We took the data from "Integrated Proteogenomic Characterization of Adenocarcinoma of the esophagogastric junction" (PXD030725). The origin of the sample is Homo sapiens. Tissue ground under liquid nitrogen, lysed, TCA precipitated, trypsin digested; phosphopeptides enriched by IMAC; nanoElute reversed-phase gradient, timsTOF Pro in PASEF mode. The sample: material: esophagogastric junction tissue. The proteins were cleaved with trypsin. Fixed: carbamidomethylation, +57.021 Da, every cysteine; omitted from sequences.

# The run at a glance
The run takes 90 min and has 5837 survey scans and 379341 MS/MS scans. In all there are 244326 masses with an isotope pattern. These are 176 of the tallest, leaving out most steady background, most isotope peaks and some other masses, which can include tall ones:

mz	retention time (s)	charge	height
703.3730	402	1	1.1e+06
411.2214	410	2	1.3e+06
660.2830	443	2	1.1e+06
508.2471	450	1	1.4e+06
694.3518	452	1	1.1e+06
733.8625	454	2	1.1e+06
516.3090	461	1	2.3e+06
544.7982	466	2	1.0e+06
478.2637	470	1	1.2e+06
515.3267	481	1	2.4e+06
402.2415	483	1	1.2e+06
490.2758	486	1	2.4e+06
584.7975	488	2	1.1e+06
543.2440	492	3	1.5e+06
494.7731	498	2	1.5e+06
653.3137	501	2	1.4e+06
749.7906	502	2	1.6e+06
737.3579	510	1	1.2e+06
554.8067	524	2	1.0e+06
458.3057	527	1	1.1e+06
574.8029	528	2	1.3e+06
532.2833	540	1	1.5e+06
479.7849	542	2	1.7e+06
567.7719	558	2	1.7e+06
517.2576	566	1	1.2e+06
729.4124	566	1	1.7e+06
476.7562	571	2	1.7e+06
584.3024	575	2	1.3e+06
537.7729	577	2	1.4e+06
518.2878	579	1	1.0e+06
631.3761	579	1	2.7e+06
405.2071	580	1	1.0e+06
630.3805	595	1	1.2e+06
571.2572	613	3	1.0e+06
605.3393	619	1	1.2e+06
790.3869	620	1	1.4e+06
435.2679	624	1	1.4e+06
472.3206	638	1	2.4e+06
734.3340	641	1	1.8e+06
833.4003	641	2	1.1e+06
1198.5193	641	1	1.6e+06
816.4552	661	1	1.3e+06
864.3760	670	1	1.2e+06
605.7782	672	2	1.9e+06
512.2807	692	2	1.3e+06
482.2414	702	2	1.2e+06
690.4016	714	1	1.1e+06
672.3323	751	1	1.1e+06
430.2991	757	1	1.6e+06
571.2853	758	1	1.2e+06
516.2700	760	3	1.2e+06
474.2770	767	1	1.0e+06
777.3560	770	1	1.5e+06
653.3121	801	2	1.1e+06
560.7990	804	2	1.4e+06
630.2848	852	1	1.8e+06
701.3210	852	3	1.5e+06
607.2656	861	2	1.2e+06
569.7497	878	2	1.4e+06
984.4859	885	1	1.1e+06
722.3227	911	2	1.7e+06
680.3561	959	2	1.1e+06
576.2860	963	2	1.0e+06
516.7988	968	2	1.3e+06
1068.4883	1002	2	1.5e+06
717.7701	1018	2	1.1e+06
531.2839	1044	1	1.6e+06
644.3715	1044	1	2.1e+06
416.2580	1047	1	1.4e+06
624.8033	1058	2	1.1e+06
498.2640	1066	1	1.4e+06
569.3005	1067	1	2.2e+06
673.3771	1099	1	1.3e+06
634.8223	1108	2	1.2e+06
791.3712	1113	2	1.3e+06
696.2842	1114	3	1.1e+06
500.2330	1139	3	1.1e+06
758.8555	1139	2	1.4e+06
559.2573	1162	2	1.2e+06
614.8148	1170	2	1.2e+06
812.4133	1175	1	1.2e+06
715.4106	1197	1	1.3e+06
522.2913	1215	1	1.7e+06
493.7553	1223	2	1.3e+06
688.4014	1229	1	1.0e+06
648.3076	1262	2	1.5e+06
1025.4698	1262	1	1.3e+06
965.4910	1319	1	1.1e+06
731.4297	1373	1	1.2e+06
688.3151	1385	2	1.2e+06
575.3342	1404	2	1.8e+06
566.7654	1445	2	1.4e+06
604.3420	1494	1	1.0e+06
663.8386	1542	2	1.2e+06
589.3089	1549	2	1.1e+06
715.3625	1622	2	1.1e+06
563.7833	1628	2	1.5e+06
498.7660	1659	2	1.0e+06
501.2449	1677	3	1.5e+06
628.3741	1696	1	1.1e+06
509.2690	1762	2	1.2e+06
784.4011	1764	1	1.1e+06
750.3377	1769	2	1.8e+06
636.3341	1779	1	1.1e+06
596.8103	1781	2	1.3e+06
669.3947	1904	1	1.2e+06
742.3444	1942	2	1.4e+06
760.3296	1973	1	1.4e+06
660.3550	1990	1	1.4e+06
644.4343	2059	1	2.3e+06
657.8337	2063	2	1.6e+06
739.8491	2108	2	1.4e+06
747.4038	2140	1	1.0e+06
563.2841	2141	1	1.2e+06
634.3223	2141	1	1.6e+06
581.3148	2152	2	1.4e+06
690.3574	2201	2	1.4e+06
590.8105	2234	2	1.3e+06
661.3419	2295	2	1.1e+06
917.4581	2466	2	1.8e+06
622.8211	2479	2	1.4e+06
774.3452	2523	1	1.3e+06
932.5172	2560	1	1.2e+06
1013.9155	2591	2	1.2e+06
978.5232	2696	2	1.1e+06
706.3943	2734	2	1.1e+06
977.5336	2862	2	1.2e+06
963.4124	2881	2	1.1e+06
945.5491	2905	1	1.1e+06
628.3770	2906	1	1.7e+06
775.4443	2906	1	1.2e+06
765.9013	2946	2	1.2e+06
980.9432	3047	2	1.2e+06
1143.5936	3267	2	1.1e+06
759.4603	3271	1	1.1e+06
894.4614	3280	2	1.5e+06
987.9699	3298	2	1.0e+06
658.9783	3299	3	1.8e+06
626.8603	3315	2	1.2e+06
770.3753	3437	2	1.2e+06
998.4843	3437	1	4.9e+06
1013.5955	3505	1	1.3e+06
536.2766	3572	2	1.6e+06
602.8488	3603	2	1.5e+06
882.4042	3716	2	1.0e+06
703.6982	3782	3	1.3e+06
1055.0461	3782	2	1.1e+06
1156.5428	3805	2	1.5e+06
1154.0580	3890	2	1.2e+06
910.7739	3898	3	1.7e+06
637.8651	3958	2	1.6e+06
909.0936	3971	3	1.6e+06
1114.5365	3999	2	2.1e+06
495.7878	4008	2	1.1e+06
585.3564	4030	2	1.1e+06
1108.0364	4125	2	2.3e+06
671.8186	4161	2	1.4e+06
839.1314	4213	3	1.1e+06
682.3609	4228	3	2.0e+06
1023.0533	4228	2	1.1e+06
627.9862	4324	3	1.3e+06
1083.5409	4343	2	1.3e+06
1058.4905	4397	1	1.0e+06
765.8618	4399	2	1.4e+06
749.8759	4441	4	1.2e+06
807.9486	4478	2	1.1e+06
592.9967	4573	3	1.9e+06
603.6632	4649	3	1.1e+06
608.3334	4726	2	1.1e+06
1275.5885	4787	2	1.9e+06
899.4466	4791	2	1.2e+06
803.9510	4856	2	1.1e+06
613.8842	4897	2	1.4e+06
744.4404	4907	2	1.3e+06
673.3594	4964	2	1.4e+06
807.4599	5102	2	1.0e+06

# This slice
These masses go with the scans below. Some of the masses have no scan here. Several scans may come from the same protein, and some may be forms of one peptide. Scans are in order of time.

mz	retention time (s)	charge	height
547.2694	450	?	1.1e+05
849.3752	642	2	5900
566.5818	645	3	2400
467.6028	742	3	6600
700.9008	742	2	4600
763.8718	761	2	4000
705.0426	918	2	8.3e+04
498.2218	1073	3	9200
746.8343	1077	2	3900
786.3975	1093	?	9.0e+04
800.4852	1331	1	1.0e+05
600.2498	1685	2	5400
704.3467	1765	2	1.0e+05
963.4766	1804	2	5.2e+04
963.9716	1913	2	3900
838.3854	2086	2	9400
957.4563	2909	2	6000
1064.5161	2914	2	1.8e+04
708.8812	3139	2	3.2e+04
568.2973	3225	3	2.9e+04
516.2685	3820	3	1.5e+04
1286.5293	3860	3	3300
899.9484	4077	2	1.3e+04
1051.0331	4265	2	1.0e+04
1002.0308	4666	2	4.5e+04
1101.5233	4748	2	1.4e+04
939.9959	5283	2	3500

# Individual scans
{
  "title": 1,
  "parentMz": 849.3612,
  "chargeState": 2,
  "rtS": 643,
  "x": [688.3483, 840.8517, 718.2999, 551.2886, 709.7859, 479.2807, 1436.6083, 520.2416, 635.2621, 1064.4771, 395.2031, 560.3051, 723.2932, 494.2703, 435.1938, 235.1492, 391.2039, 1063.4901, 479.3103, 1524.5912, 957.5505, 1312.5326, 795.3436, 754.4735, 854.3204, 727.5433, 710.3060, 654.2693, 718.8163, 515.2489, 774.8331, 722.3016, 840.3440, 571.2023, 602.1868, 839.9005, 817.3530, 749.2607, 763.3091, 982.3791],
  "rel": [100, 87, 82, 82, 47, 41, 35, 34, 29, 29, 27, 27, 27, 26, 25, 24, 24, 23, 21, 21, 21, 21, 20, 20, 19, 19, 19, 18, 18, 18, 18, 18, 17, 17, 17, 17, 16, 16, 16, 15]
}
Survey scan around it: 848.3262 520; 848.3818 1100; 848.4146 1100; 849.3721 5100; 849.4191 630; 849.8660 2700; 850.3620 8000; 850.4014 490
Best match: YVQEDSCQHGVYGR
Probability: 99%
What each peak is:
395.2031	y3
494.2703	y4
551.2886	y5
688.3483	y6
1063.4901	y9
654.2693	y11++
718.2999	y12++
391.2039	b3
520.2416	b4
635.2621	b5
722.3016	b6
709.7859	y12-NH3++
840.8517	prec-NH3++

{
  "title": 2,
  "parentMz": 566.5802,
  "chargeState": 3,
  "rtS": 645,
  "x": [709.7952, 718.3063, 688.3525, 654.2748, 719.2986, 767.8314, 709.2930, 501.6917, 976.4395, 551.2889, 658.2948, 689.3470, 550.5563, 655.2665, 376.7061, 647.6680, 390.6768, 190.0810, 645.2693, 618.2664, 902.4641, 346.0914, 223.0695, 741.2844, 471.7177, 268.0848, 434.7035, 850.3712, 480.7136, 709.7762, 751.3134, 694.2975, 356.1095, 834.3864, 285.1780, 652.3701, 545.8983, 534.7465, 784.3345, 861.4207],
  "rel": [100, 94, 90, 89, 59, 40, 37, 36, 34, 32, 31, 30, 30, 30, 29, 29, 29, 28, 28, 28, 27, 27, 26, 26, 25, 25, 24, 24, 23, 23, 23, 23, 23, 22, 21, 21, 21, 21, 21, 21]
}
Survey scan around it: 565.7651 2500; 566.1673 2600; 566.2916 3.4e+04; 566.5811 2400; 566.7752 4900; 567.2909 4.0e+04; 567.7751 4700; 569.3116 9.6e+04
Same neutral mass as scan 1, in a different charge state and at about the same time. Recurring here: that scan's y5, y6, y11++ and y12++.
Best match: YVQEDSCQHGVYGR
Probability: 90%
What each peak is:
551.2889	y5
688.3525	y6
976.4395	y8
654.2748	y11++
718.3063	y12++
767.8314	y13++
645.2693	y11-H2O++
709.2930	y12-H2O++
709.7952	y12-NH3++

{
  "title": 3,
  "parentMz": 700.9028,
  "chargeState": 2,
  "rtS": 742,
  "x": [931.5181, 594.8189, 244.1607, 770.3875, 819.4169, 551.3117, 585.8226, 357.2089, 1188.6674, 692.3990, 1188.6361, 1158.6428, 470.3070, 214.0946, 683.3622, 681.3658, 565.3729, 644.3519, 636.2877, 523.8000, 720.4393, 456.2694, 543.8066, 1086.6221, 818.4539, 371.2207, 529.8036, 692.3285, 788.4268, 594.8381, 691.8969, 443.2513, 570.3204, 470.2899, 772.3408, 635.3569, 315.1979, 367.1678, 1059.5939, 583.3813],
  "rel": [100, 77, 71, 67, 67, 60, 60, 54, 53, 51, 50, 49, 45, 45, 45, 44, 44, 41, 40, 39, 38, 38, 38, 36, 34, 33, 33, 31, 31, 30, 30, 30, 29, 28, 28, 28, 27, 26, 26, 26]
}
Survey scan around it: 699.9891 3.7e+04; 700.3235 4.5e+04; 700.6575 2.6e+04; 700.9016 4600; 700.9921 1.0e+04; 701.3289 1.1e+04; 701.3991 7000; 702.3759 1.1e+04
Best match: IVSGIIHHTQAPK
Probability: 99%
What each peak is:
315.1979	y3
681.3658	y6
931.5181	y8
551.3117	y10++
1188.6361	y11
594.8189	y11++
644.3519	y12++
357.2089	b4
470.2899	b5
583.3813	b6
720.4393	b7
1086.6221	b10
543.8066	b10++
585.8226	y11-H2O++
635.3569	y12-H2O++
565.3729	b6-H2O
570.3204	b11-H2O++
691.8969	prec-H2O++
692.3990	prec-NH3++

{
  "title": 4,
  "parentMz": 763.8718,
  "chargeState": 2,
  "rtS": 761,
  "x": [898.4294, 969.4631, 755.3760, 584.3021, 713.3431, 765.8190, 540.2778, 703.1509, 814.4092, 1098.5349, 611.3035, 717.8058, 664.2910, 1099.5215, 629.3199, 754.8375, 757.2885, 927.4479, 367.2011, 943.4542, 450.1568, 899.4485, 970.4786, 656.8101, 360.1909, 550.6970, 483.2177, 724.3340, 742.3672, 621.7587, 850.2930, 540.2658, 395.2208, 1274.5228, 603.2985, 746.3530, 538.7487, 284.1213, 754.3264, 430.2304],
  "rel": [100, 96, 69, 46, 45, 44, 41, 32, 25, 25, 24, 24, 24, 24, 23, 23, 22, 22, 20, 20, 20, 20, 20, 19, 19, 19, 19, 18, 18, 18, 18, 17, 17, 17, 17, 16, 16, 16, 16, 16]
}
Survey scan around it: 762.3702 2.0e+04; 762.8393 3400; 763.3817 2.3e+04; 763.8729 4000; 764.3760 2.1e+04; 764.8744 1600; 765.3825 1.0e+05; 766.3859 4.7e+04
Best match: TLGSAQAGQEPGPGEK
Probability: 90%
What each peak is:
584.3021	y6
713.3431	y7
898.4294	y9
969.4631	y10
656.8101	y14++
430.2304	b5
629.3199	b7
814.4092	b9
943.4542	b10
540.2658	y11-H2O++
540.2778	b6-H2O
611.3035	b7-H2O
755.3760	prec-NH3++

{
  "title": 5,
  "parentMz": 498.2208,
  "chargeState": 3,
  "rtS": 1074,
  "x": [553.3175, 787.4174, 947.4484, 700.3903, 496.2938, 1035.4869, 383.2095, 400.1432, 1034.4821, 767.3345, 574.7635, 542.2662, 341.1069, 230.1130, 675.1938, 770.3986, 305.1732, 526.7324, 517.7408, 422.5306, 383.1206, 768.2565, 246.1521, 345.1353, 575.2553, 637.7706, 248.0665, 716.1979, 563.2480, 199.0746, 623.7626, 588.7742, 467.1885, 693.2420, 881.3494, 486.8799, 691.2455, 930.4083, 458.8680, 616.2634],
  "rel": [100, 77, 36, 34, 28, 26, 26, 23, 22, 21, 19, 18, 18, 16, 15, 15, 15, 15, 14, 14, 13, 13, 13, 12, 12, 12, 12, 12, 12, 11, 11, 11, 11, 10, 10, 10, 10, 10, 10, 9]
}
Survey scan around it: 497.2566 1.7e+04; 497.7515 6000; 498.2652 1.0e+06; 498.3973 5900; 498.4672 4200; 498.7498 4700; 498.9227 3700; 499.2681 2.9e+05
Best match: TQDNSCSFGLHAR
Probability: 99%
What each peak is:
246.1521	y2
383.2095	y3
496.2938	y4
553.3175	y5
700.3903	y6
787.4174	y7
947.4484	y8
1034.4821	y9
517.7408	y9++
574.7635	y10++
230.1130	b2
345.1353	b3
770.3986	y7-NH3
930.4083	y8-NH3
623.7626	y11-NH3++
248.0665	int SC
1035.4869	y9 M+1

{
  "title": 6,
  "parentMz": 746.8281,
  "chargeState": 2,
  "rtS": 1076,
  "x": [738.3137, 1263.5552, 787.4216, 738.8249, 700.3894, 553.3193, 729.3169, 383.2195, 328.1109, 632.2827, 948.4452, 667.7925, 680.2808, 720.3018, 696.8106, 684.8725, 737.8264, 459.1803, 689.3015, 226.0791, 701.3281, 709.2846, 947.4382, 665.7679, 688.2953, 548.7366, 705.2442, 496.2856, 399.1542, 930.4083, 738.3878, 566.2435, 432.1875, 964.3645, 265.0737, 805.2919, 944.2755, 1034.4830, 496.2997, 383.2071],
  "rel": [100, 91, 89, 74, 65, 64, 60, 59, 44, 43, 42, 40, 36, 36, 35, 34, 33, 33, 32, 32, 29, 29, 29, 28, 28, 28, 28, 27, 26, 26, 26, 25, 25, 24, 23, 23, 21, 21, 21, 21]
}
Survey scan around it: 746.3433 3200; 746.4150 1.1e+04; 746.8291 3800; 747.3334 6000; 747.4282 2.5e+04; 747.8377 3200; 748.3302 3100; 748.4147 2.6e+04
Same neutral mass as scan 5, in a different charge state and at about the same time. Recurring here: that scan's y3, y4, y5, y6, y7 and y9.
Best match: TQDNSCSFGLHAR
Probability: 99%
What each peak is:
383.2195	y3
496.2997	y4
553.3193	y5
700.3894	y6
787.4216	y7
1034.4830	y9
1263.5552	y11
632.2827	y11++
459.1803	b4
328.1109	b3-NH3
737.8264	prec-H2O++
738.3137	prec-NH3++

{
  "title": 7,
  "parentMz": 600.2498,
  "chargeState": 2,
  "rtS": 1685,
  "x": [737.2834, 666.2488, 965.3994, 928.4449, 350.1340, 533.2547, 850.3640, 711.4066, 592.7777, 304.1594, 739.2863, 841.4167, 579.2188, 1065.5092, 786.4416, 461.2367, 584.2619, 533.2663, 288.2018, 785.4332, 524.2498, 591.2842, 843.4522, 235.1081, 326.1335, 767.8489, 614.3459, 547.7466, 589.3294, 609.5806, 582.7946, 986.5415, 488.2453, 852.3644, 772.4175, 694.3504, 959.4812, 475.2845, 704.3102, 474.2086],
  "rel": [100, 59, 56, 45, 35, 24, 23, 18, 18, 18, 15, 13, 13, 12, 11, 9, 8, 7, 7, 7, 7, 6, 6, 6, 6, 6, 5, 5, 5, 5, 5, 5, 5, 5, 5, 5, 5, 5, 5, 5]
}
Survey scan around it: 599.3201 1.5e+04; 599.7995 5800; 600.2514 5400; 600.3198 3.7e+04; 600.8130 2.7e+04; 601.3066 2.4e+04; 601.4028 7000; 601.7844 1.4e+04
Best match: SFDLASCDER
Probability: 99%
What each peak is:
304.1594	y2
579.2188	y4
666.2488	y5
737.2834	y6
850.3640	y7
965.3994	y8
235.1081	b2
350.1340	b3

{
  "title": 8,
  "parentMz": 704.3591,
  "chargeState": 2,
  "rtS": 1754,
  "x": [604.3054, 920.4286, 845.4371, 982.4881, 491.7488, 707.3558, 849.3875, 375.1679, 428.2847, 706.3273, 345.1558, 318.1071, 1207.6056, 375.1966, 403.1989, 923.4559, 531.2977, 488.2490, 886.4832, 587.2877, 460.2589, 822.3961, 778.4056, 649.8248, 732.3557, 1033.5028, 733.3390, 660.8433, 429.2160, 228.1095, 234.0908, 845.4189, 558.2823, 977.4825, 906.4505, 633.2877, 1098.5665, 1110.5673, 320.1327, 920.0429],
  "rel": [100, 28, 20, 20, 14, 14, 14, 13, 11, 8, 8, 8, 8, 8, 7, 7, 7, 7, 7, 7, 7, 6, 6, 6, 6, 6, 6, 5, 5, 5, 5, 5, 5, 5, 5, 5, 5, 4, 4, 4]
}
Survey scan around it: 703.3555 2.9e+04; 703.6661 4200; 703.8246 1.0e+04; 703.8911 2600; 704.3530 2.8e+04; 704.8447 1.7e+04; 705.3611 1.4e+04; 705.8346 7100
Best match: SIPQHLVEEAER
Probability: 99%
What each peak is:
375.1966	y3
633.2877	y5
732.3557	y6
845.4371	y7
982.4881	y8
491.7488	y8++
1110.5673	y9
1207.6056	y10
604.3054	y10++
660.8433	y11++
886.4832	b8-H2O

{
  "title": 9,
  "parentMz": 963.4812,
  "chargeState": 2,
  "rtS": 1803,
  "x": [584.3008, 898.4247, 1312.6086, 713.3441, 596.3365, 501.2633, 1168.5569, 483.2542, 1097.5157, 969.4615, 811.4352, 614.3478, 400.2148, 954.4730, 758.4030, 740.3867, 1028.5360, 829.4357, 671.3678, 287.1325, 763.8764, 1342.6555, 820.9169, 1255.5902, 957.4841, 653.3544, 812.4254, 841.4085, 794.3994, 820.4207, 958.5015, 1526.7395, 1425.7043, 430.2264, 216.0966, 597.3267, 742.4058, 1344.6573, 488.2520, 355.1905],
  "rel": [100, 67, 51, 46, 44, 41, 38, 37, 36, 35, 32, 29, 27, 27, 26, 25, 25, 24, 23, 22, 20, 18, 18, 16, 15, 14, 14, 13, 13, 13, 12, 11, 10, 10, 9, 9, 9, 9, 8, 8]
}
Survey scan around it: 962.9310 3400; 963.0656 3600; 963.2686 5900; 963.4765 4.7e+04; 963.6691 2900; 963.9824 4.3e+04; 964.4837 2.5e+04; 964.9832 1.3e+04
Compared with scan 4, the neutral mass is about 399.22 Da heavier. The peaks in common include that scan's y6, y7, y9 and y10. Moved by the same mass: that scan's b5 to 829.4357 (b9 here), b7 to 1028.5360 (b11 here), b10 to 1342.6555 (b14 here).
Best match: TNAITLGSAQAGQEPGPGEK
Probability: 99%
What each peak is:
430.2264	y4
584.3008	y6
713.3441	y7
841.4085	y8
898.4247	y9
969.4615	y10
1097.5157	y11
1168.5569	y12
1255.5902	y13
1312.6086	y14
1425.7043	y15
1526.7395	y16
763.8764	y16++
820.4207	y17++
216.0966	b2
287.1325	b3
400.2148	b4
501.2633	b5
614.3478	b6
671.3678	b7
758.4030	b8
829.4357	b9
957.4841	b10
1028.5360	b11
1342.6555	b14
483.2542	b5-H2O
596.3365	b6-H2O
597.3267	b6-NH3
653.3544	b7-H2O
740.3867	b8-H2O
811.4352	b9-H2O
812.4254	b9-NH3
954.4730	prec-H2O++
820.9169	y17++ M+1

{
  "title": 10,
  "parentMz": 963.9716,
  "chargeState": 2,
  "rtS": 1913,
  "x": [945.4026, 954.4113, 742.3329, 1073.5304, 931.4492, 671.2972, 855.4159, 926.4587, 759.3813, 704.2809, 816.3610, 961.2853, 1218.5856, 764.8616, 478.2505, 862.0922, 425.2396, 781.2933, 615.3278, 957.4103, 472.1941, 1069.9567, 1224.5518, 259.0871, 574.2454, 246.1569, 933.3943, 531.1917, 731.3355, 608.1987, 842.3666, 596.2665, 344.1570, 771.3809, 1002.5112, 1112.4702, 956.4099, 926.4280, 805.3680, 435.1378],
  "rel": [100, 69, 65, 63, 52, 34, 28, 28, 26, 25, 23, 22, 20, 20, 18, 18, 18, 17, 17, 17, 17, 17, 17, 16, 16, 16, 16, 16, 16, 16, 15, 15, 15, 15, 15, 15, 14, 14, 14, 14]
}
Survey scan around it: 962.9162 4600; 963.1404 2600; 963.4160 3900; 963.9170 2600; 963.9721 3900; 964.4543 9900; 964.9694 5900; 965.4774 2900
Best match: not identified

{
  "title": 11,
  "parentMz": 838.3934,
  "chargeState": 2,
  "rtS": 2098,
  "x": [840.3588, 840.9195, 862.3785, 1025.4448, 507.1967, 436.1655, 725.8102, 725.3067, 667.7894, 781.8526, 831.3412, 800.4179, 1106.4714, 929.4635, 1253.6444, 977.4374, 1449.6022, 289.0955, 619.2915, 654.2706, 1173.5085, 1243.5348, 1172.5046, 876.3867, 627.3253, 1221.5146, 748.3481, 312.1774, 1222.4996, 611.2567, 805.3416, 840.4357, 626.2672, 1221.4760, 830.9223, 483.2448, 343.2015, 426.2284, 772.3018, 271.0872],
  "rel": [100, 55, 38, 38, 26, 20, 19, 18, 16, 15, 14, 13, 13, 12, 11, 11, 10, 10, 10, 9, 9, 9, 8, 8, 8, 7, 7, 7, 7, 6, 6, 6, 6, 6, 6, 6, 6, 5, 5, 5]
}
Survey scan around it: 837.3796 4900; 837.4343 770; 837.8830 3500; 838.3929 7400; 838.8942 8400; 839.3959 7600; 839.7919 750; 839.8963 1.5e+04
Best match: LLDIDETEYHADGGK
Probability: 99%
What each peak is:
876.3867	y8
977.4374	y9
1106.4714	y10
1221.5146	y11
611.2567	y11++
667.7894	y12++
1449.6022	y13
725.3067	y13++
781.8526	y14++
800.4179	b7
929.4635	b8
725.8102	y13++ M+1

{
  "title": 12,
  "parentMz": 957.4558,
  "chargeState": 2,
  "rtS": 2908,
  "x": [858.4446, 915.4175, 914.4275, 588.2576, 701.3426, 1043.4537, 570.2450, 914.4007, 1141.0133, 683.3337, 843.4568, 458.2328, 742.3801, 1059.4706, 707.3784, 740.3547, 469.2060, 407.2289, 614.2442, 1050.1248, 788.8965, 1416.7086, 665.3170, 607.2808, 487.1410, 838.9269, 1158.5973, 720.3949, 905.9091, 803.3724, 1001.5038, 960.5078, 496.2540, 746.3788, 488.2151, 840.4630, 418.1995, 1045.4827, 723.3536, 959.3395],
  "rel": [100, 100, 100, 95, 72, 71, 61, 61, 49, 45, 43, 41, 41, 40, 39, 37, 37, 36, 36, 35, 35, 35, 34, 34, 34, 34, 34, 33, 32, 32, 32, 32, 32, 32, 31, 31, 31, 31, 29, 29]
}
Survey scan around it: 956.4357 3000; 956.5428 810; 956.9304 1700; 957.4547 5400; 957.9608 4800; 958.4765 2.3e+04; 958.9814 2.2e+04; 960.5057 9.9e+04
Best match: SGGGDLTLGLEPSEEEAPR
Probability: 60%
What each peak is:
914.4275	y8
1043.4537	y9
607.2808	y11++
588.2576	b7
701.3426	b8
469.2060	b6-H2O
570.2450	b7-H2O
683.3337	b8-H2O
740.3547	b9-H2O

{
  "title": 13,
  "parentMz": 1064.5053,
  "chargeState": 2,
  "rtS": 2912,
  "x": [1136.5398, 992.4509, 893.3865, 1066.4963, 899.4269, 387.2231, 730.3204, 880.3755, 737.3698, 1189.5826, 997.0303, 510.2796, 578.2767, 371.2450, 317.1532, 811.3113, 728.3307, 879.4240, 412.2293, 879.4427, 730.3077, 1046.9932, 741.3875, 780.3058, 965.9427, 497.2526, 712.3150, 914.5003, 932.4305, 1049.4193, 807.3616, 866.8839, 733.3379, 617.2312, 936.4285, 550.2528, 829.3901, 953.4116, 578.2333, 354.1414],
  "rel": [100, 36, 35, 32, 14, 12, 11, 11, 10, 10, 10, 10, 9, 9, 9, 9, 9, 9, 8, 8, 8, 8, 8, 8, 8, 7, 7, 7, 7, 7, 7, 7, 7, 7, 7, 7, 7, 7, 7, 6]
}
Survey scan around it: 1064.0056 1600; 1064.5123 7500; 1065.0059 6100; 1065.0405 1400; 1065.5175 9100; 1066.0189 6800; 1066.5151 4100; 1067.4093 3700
Best match: ISDVEGEYVPVEGDEVTYK
Probability: 60%
What each peak is:
1136.5398	y10
730.3204	b7
893.3865	b8
992.4509	b9
712.3150	b7-H2O

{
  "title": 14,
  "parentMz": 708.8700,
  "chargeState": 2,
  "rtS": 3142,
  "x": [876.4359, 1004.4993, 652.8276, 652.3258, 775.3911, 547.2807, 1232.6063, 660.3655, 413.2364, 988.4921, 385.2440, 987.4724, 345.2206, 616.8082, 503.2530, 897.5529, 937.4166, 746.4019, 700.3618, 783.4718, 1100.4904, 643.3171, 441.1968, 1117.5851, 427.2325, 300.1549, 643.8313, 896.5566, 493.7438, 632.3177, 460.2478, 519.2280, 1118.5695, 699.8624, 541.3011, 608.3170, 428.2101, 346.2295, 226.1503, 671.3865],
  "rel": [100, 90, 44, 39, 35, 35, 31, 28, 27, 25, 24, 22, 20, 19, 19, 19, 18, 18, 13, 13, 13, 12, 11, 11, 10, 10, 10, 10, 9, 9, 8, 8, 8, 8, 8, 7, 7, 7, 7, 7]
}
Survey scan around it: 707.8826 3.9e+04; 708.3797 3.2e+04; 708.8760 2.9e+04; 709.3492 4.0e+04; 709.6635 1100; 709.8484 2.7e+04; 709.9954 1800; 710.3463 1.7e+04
Best match: IANLQTDLSDGLR isolated at M+1
Probability: 90%
What each peak is:
345.2206	y3
460.2478	y4
547.2807	y5
660.3655	y6
775.3911	y7
876.4359	y8
1004.4993	y9
1117.5851	y10
987.4724	y9-NH3
493.7438	y9-H2O++
643.3171	y12-NH3++
699.8624	prec-NH3++
700.3618	prec-NH3++ M+1

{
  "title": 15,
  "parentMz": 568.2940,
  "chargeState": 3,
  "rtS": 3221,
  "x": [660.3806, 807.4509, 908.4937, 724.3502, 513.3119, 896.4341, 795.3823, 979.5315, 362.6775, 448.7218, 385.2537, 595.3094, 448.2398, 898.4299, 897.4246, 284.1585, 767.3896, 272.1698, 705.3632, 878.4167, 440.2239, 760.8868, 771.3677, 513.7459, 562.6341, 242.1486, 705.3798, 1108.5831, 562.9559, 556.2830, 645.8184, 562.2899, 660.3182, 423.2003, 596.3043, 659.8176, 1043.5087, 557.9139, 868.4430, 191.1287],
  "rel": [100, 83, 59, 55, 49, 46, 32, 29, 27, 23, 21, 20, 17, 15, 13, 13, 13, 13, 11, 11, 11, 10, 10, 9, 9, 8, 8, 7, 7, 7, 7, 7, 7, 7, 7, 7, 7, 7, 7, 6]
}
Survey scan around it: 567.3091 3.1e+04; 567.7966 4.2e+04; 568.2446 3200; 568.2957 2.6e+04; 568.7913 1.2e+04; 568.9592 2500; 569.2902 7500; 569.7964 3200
Best match: RHPGFEATFFQLPR
Probability: 99%
What each peak is:
272.1698	y2
385.2537	y3
513.3119	y4
660.3806	y5
807.4509	y6
908.4937	y7
979.5315	y8
1108.5831	y9
705.3632	y12++
448.2398	b4
595.3094	b5
724.3502	b6
362.6775	b6++
795.3823	b7
896.4341	b8
448.7218	b8++
1043.5087	b9
659.8176	b11++
878.4167	b8-H2O
513.7459	b9-NH3++
767.3896	a7
868.4430	a8
562.2899	prec-H2O+++
242.1486	int QL
423.2003	int FFQ
660.3182	b11++ M+1

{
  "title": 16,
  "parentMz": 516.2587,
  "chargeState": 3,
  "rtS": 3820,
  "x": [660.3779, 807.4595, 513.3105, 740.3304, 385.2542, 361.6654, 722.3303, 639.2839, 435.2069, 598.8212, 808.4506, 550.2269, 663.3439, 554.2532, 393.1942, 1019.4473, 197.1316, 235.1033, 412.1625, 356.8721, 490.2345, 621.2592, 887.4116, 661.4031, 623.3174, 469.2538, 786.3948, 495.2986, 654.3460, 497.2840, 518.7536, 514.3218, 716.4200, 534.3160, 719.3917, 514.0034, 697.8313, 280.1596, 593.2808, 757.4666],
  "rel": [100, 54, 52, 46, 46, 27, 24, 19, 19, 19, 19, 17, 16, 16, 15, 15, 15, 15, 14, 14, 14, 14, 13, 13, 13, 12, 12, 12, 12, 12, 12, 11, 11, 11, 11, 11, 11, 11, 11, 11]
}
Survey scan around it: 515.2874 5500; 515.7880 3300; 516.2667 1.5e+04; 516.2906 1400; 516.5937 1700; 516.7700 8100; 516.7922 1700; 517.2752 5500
Compared with scan 15, the neutral mass is about 156.11 Da lighter. Recurring here: scan 15's y3, y4 and y5. Moved by the same mass: scan 15's b7 to 639.2839 (b6 here), b8 to 740.3304 (b7 here).
Best match: HPGFEATFFQLPR
Probability: 90%
What each peak is:
385.2542	y3
513.3105	y4
660.3779	y5
639.2839	b6
740.3304	b7
495.2986	y4-H2O
361.6654	b7-H2O++

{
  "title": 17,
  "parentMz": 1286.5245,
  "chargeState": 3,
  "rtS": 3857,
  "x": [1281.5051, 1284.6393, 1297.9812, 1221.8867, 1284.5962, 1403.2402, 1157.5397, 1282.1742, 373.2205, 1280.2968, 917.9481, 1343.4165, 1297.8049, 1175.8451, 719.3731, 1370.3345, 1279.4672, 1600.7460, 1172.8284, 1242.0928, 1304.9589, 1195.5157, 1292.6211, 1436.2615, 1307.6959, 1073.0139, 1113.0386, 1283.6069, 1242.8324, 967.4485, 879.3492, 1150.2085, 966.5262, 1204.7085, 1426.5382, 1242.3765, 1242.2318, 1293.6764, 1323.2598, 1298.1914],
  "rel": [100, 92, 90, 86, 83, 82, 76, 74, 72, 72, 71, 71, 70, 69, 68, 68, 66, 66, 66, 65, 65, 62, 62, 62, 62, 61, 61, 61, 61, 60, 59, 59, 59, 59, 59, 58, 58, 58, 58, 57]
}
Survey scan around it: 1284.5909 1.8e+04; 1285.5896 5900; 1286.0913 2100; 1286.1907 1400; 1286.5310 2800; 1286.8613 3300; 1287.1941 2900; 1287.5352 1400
Best match: FCKPLFWVCDSVNDCGDNSDEQGCSCPAQTFR isolated at M+1
Probability: 35%
What each peak is:
719.3731	y6

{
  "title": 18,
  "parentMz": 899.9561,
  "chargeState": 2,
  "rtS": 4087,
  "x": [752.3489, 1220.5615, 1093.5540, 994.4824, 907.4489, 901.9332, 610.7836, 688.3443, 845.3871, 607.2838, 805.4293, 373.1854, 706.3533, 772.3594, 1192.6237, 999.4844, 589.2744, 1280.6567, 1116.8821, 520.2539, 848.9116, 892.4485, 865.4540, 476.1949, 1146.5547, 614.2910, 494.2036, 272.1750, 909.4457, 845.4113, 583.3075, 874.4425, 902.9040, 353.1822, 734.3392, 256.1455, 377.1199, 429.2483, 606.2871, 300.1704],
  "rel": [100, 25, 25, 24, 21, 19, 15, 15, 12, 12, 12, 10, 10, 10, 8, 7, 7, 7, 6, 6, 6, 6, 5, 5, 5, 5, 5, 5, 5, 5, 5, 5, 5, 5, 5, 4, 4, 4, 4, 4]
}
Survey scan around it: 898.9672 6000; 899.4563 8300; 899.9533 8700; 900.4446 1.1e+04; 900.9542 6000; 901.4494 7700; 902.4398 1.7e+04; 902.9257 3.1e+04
Best match: LVCFSVVSPSSFENVK
Probability: 90%
What each peak is:
907.4489	y8
994.4824	y9
1093.5540	y10
1192.6237	y11
373.1854	b3
520.2539	b4
607.2838	b5
706.3533	b6
805.4293	b7
892.4485	b8
589.2744	b5-H2O
688.3443	b6-H2O
874.4425	b8-H2O
494.2036	int VCFS

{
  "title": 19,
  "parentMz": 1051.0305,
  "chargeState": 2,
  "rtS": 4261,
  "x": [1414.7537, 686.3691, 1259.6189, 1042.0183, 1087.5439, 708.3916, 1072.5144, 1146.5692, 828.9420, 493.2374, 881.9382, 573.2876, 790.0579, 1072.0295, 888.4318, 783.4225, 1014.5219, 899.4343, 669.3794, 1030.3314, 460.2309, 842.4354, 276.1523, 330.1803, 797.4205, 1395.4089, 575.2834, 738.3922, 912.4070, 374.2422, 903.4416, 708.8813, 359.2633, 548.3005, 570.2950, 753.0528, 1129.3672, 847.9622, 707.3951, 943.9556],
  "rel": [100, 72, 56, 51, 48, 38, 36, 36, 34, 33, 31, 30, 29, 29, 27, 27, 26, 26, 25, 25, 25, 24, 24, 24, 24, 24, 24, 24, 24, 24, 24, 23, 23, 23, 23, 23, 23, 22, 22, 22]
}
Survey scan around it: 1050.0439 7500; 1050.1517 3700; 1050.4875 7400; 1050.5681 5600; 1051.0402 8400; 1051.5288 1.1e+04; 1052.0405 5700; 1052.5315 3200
Best match: LFLFSYATAAQNNTVTDPK
Probability: 60%
What each peak is:
460.2309	y4
888.4318	y8
1087.5439	y10
1259.6189	y12
374.2422	b3
842.4354	b7
1014.5219	b9
1042.0183	prec-H2O++

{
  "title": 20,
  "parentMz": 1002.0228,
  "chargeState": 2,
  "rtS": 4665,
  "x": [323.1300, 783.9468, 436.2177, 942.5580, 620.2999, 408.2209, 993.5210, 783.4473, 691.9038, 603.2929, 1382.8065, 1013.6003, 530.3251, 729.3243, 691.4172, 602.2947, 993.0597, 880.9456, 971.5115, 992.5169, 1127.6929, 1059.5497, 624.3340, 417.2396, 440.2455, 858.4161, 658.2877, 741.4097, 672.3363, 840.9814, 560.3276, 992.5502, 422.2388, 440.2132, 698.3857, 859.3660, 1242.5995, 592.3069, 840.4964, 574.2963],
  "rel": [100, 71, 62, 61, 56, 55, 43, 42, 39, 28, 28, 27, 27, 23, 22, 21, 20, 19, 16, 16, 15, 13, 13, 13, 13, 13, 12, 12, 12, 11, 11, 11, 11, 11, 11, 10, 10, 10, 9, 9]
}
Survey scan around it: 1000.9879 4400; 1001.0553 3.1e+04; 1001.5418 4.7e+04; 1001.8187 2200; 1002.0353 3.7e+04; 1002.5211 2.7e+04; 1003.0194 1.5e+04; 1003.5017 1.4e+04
Best match: ELYDHAEATIVVMLVGNK isolated at M+1
Probability: 60%
What each peak is:
417.2396	y4
530.3251	y5
741.4097	y14++
658.2877	b5
729.3243	b6
1242.5995	b11
992.5169	prec-H2O++

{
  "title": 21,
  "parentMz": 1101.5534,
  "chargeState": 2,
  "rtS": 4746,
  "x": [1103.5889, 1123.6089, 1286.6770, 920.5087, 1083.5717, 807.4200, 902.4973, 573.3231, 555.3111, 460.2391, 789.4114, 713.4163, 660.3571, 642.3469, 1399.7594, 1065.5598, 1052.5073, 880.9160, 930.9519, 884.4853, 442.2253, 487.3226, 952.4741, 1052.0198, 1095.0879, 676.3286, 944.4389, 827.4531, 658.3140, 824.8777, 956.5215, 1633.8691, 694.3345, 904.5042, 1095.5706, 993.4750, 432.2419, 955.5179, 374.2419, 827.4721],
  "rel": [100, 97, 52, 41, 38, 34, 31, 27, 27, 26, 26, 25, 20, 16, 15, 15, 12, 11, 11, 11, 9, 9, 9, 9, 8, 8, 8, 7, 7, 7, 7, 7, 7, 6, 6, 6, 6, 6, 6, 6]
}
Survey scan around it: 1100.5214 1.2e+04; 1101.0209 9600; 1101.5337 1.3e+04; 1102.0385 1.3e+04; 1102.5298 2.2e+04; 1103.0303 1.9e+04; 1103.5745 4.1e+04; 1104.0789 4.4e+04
Best match: GVSLSSYLEGLMASTISSNASK
Probability: 60%
What each peak is:
694.3345	b7
807.4200	b8
993.4750	b10
676.3286	b7-H2O
789.4114	b8-H2O

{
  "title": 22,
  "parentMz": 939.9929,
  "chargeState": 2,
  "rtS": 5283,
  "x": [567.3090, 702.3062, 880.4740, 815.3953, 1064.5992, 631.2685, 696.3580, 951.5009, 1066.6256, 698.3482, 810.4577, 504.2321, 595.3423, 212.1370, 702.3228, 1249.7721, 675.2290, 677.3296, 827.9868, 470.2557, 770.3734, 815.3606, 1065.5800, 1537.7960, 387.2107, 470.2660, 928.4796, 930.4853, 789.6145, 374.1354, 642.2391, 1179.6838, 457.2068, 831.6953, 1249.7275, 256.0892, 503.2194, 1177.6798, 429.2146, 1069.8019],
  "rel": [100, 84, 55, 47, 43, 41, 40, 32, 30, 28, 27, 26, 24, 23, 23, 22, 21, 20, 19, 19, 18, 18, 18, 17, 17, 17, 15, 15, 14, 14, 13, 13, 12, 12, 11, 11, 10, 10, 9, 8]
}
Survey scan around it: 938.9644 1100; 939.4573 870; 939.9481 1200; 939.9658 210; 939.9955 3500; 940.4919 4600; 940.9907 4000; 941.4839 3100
Best match: [Delta:H(2)C(2)]-NVFDEAILAALEPPEPK
Probability: 85%
What each peak is:
470.2660	y4
567.3090	y5
696.3580	y6
880.4740	y8
951.5009	y9
1064.5992	y10
1177.6798	y11
631.2685	b5
702.3062	b6
815.3953	b7
928.4796	b8
212.1370	a2

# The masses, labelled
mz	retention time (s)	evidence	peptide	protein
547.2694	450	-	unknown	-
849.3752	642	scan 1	YVQEDSCQHGVYGR	MTMR12
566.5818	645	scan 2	YVQEDSCQHGVYGR	MTMR12
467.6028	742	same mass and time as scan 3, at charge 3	IVSGIIHHTQAPK	MTMR12
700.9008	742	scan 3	IVSGIIHHTQAPK	MTMR12
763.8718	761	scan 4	TLGSAQAGQEPGPGEK	RAB25
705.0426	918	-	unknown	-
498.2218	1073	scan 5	TQDNSCSFGLHAR	ST14
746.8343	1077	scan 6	TQDNSCSFGLHAR	ST14
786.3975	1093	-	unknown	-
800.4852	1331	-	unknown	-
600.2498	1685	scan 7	SFDLASCDER	ST14
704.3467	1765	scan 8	SIPQHLVEEAER	ST14
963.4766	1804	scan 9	TNAITLGSAQAGQEPGPGEK	RAB25
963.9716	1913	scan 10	unknown	-
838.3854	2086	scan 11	LLDIDETEYHADGGK	ERBB2
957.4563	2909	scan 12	SGGGDLTLGLEPSEEEAPR (uncertain)	ERBB2, if the peptide is right
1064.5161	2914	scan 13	ISDVEGEYVPVEGDEVTYK (uncertain)	CARHSP1, if the peptide is right
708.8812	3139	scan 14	IANLQTDLSDGLR isolated at M+1	FLNA
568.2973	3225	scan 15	RHPGFEATFFQLPR	ST14
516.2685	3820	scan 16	HPGFEATFFQLPR	ST14
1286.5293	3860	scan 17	FCKPLFWVCDSVNDCGDNSDEQGCSCPAQTFR isolated at M+1 (only a guess)	ST14, if the peptide is right
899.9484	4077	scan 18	LVCFSVVSPSSFENVK	CDC42
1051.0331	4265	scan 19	LFLFSYATAAQNNTVTDPK (uncertain)	MTMR12, if the peptide is right
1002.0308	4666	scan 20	ELYDHAEATIVVMLVGNK isolated at M+1 (uncertain)	RAB25, if the peptide is right
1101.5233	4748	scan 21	GVSLSSYLEGLMASTISSNASK (uncertain)	PRELID3B, if the peptide is right
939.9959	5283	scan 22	[Delta:H(2)C(2)]-NVFDEAILAALEPPEPK	CDC42

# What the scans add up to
- Scans 1, 2 and 3: 2 peptides of Myotubularin-related protein 12 (MTMR12, Q9C0I1). These scans cover residues 61-74 and 164-176 of its 747 residues. Scan 19 may belong here too.
- Scans 4 and 9: 2 peptides of Ras-related protein Rab-25 (RAB25, P57735). These scans cover residues 187-206 of its 213 residues. Scan 20 may belong here too.
- Scans 5, 6, 7, 8, 15 and 16: 5 peptides of Suppressor of tumorigenicity 14 protein (ST14, Q9Y5Y6). These scans cover residues 160-171, 209-221, 262-271 and 323-336 of its 855 residues. Scan 17 may belong here too.
- Scans 18 and 22: 2 peptides of Cell division control protein 42 homolog (CDC42, P60953). These scans cover residues 79-94 and 167-183 of its 191 residues.